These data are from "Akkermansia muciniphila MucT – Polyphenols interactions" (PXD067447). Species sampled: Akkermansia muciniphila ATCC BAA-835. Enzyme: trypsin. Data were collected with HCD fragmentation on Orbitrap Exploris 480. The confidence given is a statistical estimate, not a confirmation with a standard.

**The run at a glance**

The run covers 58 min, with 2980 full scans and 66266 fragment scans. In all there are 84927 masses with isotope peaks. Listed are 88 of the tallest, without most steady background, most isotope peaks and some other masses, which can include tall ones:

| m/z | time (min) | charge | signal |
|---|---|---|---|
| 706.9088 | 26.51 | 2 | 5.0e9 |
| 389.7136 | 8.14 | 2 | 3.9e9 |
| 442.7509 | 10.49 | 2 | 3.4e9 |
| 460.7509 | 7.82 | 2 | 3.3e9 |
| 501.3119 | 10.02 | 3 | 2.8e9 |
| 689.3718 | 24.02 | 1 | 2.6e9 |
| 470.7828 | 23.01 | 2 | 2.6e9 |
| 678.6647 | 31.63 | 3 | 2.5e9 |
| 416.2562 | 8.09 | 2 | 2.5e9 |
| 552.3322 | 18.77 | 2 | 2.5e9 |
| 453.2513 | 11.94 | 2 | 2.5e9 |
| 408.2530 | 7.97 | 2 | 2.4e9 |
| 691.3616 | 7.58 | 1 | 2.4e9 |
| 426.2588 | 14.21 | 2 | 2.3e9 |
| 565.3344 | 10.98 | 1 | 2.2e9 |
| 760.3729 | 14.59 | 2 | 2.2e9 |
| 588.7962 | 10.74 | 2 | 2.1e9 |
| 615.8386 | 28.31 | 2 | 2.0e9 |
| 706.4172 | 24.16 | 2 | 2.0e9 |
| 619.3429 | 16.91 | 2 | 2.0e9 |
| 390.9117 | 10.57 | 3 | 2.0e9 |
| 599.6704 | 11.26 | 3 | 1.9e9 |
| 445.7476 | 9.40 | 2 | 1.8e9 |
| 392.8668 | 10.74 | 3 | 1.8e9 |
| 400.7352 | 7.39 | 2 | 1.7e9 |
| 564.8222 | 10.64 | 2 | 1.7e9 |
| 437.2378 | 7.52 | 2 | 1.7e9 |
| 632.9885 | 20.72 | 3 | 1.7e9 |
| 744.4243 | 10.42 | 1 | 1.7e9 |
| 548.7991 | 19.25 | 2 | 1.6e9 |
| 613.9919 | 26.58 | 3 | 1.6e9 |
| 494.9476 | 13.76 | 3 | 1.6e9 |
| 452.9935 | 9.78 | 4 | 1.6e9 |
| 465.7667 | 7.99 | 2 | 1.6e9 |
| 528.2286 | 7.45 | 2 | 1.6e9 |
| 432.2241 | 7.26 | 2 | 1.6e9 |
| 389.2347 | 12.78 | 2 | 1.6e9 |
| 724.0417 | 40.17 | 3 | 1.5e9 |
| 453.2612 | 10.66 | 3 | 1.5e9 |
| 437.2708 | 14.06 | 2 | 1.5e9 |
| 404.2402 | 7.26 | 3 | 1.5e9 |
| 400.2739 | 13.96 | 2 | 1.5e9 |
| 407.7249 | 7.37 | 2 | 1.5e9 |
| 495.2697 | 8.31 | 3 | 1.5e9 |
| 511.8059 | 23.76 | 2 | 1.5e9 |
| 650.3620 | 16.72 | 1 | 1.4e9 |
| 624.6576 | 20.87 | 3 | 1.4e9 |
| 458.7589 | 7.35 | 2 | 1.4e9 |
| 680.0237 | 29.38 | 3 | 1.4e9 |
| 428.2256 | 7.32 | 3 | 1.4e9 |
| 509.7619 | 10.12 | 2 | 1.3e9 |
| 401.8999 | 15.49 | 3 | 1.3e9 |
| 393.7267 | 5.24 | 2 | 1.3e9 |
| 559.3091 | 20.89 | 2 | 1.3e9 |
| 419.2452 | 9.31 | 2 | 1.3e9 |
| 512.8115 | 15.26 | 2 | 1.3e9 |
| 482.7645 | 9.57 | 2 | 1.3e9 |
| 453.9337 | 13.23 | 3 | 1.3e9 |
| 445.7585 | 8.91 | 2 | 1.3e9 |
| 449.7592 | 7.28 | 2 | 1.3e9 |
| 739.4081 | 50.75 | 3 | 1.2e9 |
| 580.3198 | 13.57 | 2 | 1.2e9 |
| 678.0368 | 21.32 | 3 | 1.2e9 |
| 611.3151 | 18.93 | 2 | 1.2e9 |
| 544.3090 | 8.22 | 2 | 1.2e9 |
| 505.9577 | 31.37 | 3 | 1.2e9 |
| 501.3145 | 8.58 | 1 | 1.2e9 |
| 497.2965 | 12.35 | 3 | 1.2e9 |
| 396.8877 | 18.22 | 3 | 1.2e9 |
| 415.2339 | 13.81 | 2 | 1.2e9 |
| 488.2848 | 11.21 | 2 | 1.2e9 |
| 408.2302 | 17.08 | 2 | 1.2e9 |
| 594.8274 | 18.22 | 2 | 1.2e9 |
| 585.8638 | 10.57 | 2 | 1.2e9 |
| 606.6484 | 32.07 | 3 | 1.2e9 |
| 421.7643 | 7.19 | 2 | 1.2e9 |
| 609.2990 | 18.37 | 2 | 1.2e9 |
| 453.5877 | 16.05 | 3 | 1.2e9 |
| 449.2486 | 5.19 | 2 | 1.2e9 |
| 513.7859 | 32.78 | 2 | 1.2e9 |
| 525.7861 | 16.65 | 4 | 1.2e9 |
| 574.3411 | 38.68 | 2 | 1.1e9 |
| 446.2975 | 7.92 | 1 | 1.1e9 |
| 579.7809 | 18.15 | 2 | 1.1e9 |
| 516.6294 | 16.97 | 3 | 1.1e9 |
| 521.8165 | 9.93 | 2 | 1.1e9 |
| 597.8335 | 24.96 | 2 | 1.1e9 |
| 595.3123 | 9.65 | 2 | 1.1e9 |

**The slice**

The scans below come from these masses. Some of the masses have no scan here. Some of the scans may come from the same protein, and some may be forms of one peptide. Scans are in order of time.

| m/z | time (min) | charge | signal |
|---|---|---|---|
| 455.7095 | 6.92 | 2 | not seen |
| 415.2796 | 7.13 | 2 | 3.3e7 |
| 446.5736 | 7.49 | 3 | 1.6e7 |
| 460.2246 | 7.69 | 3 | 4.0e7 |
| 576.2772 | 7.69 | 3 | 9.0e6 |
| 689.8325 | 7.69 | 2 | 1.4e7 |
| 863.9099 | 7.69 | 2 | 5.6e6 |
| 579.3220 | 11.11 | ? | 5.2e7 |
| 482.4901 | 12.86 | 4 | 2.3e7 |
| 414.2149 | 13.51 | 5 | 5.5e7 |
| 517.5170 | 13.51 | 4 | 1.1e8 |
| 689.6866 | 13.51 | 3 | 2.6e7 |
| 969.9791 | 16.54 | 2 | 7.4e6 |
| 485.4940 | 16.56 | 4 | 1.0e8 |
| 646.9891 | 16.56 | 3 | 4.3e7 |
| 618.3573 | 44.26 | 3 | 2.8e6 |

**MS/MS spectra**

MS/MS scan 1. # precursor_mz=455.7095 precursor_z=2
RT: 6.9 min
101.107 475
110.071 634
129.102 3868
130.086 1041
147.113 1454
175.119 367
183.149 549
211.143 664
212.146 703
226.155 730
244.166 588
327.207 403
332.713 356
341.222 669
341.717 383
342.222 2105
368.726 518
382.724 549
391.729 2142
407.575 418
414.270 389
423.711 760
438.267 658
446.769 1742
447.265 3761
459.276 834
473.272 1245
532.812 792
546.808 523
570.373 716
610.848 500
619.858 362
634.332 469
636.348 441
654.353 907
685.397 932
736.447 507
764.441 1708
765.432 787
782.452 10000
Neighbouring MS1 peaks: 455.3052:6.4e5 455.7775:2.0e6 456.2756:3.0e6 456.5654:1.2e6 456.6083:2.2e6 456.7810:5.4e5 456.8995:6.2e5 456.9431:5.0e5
Peptide: M(ox)EEMKAR
Assignment confidence: probable, 85%
Matched peaks:
precursor-CH4SO²⁺ 423.711
Imm-K 101.107
y5 634.332
y1 175.119
Probably mixed in: KPDRPAVK (2+, m/z 455.78): y1 147.113, b2 226.155, y4 414.270, y5 570.373, y6 685.397, b7 764.441, y7 782.452

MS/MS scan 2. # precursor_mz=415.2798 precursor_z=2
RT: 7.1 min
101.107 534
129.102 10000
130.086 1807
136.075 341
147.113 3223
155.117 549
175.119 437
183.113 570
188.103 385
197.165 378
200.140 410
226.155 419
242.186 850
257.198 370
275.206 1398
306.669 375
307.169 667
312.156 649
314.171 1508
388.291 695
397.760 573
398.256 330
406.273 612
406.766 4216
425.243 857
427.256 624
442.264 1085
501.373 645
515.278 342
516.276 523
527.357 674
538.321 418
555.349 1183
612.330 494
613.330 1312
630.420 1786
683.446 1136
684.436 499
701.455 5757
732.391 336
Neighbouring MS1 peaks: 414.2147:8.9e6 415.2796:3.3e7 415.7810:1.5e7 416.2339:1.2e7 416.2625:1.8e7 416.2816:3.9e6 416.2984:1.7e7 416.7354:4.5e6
Peptide: KAEILKK
Assignment confidence: secure, 99%
Matched peaks:
y1-H2O 129.102
y6 701.455
precursor-NH3²⁺ 406.766
y1 147.113
y1-NH3 130.086
y5 630.420
AEI internal 314.171
y2 275.206
b5 555.349
b6 683.446
b4 442.264
b4-NH3 425.243
LK internal 242.186
y3 388.291
a5 527.357
b3-NH3 312.156
y4 501.373
AEIL internal 427.256
precursor-H2O²⁺ 406.273
b2-NH3 183.113
a1 101.107
y6-NH3 684.436
b5-NH3 538.321
b2 200.140
y2-H2O 257.198

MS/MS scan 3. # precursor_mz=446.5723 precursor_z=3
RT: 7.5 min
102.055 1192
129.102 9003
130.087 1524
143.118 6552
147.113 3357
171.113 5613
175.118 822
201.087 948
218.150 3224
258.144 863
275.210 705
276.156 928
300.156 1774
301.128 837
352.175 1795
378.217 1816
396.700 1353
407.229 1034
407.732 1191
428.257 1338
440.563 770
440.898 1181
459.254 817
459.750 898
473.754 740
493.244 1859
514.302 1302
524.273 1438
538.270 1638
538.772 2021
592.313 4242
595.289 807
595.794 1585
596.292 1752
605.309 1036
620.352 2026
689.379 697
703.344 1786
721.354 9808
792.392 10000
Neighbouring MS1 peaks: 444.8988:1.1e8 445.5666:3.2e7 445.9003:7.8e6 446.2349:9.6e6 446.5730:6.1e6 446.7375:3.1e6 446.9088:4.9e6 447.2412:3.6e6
Peptide: KFDKDGDGKLSK
Assignment confidence: outside chance, 35%
Matched peaks:
y1-H2O 129.102
y1 147.113
b11²⁺ 596.292
y1-NH3 130.087
precursor-NH3³⁺ 440.898
y11²⁺ 605.309
precursor-H2O³⁺ 440.563

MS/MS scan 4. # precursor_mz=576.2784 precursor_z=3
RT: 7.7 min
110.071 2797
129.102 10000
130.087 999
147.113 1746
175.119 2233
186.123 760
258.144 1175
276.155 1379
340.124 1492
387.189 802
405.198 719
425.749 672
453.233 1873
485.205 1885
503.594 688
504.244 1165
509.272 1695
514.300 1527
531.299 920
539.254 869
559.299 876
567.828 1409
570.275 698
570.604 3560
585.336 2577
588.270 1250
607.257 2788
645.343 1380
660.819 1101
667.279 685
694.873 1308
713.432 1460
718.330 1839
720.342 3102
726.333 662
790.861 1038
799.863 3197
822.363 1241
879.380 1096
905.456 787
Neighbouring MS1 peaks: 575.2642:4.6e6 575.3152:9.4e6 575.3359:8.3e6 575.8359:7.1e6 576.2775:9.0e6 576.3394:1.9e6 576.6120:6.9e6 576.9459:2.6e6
Peptide: KYDKDGDGKLSDEEK
Assignment confidence: secure, 99%
Matched peaks:
y1-H2O 129.102
precursor-NH3³⁺ 570.604
y14²⁺ 799.863
y6 720.342
y5 607.257
y8²⁺ 453.233
y13²⁺ 718.330
y1 147.113
y2 276.155
b7 822.363
y2-H2O 258.144
b9²⁺ 504.244
y12²⁺ 660.819
b8 879.380
b14²⁺ 790.861
y1-NH3 130.087
y10²⁺ 539.254
y3-H2O 387.189
y8 905.456
GK internal 186.123
y3 405.198
precursor-H2O³⁺ 570.275
b13²⁺ 726.333

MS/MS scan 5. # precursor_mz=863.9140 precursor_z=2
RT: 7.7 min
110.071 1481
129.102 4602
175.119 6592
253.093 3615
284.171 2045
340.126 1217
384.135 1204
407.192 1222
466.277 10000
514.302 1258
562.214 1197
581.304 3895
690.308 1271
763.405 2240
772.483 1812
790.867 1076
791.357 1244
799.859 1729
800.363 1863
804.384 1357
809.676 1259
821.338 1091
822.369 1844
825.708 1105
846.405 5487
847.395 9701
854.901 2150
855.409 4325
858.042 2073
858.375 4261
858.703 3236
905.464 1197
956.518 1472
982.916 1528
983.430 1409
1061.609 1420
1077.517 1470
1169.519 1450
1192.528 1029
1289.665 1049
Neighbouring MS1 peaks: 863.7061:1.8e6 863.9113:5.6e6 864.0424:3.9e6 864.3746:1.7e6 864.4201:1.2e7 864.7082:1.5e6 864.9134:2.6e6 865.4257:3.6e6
The same neutral mass as scan 4, at another charge and at about the same time. Recurring here: that scan's b7, b14²⁺, y8 and y14²⁺.
Peptide: KYDKDGDGKLSDEEK
Assignment confidence: probable, 90%
Matched peaks:
y1-H2O 129.102
precursor-NH3²⁺ 855.409
precursor-H2O²⁺ 854.901
y14²⁺ isotope 800.363
b7 822.369
y14²⁺ 799.859
y10 1077.517
b6-NH3 690.308
y14-NH3²⁺ 791.357
b3 407.192
y8 905.464
b14²⁺ 790.867
y11 1192.528

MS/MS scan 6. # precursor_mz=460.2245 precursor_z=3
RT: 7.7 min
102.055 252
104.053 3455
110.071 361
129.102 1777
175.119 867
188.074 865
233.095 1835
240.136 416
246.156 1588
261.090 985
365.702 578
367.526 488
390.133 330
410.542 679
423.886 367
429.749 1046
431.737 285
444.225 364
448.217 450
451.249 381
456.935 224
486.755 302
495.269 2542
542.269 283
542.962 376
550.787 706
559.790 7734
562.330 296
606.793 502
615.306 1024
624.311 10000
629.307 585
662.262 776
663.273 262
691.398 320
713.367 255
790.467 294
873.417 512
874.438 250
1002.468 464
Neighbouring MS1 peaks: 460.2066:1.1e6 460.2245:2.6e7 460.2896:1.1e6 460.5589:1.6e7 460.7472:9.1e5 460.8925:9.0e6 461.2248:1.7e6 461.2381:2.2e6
Peptide: MEEMKARQEAR
Assignment confidence: secure, 99%
Matched peaks:
y10²⁺ 624.311
y9²⁺ 559.790
Imm-M 104.053
y8²⁺ 495.269
a2 233.095
y2 246.156
y7²⁺ 429.749
y10-H2O²⁺ 615.306
b2 261.090
y1 175.119
y9-H2O²⁺ 550.787
y6²⁺ 365.702
b3 390.133
y8-NH3²⁺ 486.755
y6-NH3 713.367
Imm-E 102.055

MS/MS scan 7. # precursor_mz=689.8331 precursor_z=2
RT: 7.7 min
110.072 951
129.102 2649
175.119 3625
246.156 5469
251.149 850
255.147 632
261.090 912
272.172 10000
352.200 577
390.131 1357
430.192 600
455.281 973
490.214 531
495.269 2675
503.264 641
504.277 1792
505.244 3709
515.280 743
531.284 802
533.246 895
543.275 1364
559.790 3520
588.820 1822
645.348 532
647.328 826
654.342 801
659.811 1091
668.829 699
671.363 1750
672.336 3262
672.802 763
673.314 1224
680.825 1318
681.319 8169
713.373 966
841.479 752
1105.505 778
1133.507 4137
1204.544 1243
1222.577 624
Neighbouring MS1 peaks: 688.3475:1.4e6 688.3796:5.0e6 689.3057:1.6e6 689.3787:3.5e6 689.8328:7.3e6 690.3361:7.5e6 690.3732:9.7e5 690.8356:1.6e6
Same neutral mass as scan 6, at another charge and at about the same time. Recurring here: that scan's b2, b3, y1, y2, y8²⁺ and y9²⁺.
Peptide: MEEMKARQEAR
Assignment confidence: secure, 99%
Matched peaks:
precursor-NH3²⁺ 681.319
y2 246.156
b9 1133.507
y1 175.119
y9²⁺ 559.790
y8²⁺ 495.269
b3 390.131
precursor-H2O²⁺ 680.825
b10 1204.544
y6-NH3 713.373
b2 261.090
a9 1105.505
b7-NH3²⁺ 430.192

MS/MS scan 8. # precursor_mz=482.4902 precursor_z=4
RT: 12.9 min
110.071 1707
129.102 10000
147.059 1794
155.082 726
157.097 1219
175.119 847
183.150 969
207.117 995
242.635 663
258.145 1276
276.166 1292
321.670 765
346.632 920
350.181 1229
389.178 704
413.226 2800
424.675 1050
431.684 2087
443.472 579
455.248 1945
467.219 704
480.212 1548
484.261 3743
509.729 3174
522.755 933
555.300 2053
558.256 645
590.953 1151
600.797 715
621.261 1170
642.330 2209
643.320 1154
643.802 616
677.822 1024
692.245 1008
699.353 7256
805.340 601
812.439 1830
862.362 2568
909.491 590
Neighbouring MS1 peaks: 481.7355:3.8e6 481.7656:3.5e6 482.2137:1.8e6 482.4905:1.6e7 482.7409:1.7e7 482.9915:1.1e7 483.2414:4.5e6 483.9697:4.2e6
Peptide: KAM(ox)QEEWLKDHPEAAK
Assignment confidence: uncertain, 60%
Matched peaks:
y1-H2O 129.102
Imm-H 110.071
y5²⁺ 258.145

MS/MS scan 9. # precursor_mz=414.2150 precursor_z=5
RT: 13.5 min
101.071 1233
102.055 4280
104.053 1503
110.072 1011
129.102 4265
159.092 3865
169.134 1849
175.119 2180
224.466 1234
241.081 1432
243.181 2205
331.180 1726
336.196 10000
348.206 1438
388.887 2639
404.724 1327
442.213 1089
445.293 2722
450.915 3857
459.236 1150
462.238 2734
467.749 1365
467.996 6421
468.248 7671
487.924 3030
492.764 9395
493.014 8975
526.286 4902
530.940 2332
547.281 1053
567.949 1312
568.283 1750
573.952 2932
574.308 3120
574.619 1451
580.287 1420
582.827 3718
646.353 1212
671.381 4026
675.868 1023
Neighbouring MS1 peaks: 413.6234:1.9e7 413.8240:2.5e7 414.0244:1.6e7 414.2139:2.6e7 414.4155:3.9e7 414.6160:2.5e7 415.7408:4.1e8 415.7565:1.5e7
Peptide: KAMQEEWLKDHPEAAKR
Assignment confidence: secure, 99%
Matched peaks:
y6²⁺ 336.196
y9²⁺ 526.286
Imm-E 102.055
y6 671.381
Imm-W 159.092
y11³⁺ 450.915
y10²⁺ 582.827
y8²⁺ 462.238
y4 445.293
y10³⁺ 388.887
y1 175.119
b3 331.180
Imm-M 104.053
y7²⁺ 404.724
y6³⁺ 224.466
Imm-Q 101.071
b4 459.236
b4-NH3 442.213
y11²⁺ 675.868
Imm-H 110.072

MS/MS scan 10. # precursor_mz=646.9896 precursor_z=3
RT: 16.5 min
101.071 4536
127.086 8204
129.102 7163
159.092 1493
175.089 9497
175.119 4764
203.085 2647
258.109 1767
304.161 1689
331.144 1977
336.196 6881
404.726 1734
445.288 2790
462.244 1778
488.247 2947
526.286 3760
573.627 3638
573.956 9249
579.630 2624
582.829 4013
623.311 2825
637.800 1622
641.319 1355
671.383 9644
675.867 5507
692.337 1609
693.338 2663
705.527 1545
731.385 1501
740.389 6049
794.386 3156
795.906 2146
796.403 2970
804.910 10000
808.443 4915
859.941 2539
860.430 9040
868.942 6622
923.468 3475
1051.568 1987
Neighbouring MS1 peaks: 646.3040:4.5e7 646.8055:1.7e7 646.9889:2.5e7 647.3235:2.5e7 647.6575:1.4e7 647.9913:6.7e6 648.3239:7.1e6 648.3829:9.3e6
Compared with scan 9, the neutral mass is about 128.09 Da lighter. Recurring here: that scan's y1, y4, y6, y6²⁺, y7²⁺, y9²⁺, y10²⁺ and y11²⁺. Shifted by that mass: that scan's b3 to 203.085 (b2 here), b4 to 331.144 (b3 here).
Peptide: AMQEEWLKDHPEAAKR
Assignment confidence: secure, 99%
Matched peaks:
y13²⁺ 804.910
y6 671.383
a2 175.089
y14-NH3²⁺ 860.430
y6²⁺ 336.196
y14²⁺ 868.942
y12²⁺ 740.389
y11²⁺ 675.867
y7 808.443
y1 175.119
Imm-Q 101.071
y10²⁺ 582.829
y9²⁺ 526.286
y8 923.468
y13-NH3²⁺ 796.403
y15³⁺ 623.311
y4 445.288
b2 203.085
y14³⁺ 579.630
y14-H2O²⁺ 859.941
y13-H2O²⁺ 795.906
y9 1051.568
b3 331.144
QE internal 258.109
y7²⁺ 404.726
y12-H2O²⁺ 731.385
Imm-W 159.092
precursor-NH3³⁺ 641.319

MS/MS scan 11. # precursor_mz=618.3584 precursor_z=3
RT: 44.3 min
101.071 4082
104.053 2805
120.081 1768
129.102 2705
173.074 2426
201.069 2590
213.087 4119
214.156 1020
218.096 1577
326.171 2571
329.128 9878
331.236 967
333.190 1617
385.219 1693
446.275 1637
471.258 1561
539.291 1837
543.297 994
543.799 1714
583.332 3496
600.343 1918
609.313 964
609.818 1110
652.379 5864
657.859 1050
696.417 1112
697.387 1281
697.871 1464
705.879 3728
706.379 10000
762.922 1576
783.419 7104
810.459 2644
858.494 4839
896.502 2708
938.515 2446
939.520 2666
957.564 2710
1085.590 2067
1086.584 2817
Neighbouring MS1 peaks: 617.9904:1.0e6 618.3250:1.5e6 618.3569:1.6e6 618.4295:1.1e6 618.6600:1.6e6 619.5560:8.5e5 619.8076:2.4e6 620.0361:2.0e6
Peptide: RIDPGIMIVGEELVLAK
Assignment confidence: probable, 90%
Matched peaks:
b7 783.419
b6 652.379
y8 858.494
Imm-M 104.053
y9 957.564
b8 896.502
y1-H2O 129.102
IDP internal 326.171
b5 539.291
b3 385.219
y3 331.236

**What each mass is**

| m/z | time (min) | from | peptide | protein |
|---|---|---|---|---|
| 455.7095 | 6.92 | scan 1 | M(ox)EEMKAR | EF-hand domain-containing protein (A0AAX0WLT7) |
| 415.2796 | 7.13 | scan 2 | KAEILKK | EF-hand domain-containing protein (A0AAX0WLT7) |
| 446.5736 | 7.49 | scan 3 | KFDKDGDGKLSK (only a guess) | EF-hand domain-containing protein (A0AAX0WLT7), if the peptide is right |
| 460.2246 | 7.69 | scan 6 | MEEMKARQEAR | EF-hand domain-containing protein (A0AAX0WLT7) |
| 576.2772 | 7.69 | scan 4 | KYDKDGDGKLSDEEK | EF-hand domain-containing protein (A0AAX0WLT7) |
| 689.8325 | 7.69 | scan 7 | MEEMKARQEAR | EF-hand domain-containing protein (A0AAX0WLT7) |
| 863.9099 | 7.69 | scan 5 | KYDKDGDGKLSDEEK | EF-hand domain-containing protein (A0AAX0WLT7) |
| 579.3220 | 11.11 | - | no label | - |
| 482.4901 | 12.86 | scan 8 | KAM(ox)QEEWLKDHPEAAK (uncertain) | EF-hand domain-containing protein (A0AAX0WLT7), if the peptide is right |
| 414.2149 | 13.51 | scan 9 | KAMQEEWLKDHPEAAKR | EF-hand domain-containing protein (A0AAX0WLT7) |
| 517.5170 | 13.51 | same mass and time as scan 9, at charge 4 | KAMQEEWLKDHPEAAKR | EF-hand domain-containing protein (A0AAX0WLT7) |
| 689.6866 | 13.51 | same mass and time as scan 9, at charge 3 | KAMQEEWLKDHPEAAKR | EF-hand domain-containing protein (A0AAX0WLT7) |
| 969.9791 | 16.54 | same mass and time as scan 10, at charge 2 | AMQEEWLKDHPEAAKR | EF-hand domain-containing protein (A0AAX0WLT7) |
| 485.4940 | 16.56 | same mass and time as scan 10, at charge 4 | AMQEEWLKDHPEAAKR | EF-hand domain-containing protein (A0AAX0WLT7) |
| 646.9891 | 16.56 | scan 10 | AMQEEWLKDHPEAAKR | EF-hand domain-containing protein (A0AAX0WLT7) |
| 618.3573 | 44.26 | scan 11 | RIDPGIMIVGEELVLAK | EF-hand domain-containing protein (A0AAX0WLT7) |

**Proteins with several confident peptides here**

- Scans 1, 2, 4, 5, 6, 7, 9, 10 and 11: 7 peptides of EF-hand domain-containing protein (CXT95_04280, A0AAX0WLT7). These scans cover residues 60-76 and 126-174 of its 373 residues. Scans 3 and 8 may belong here too.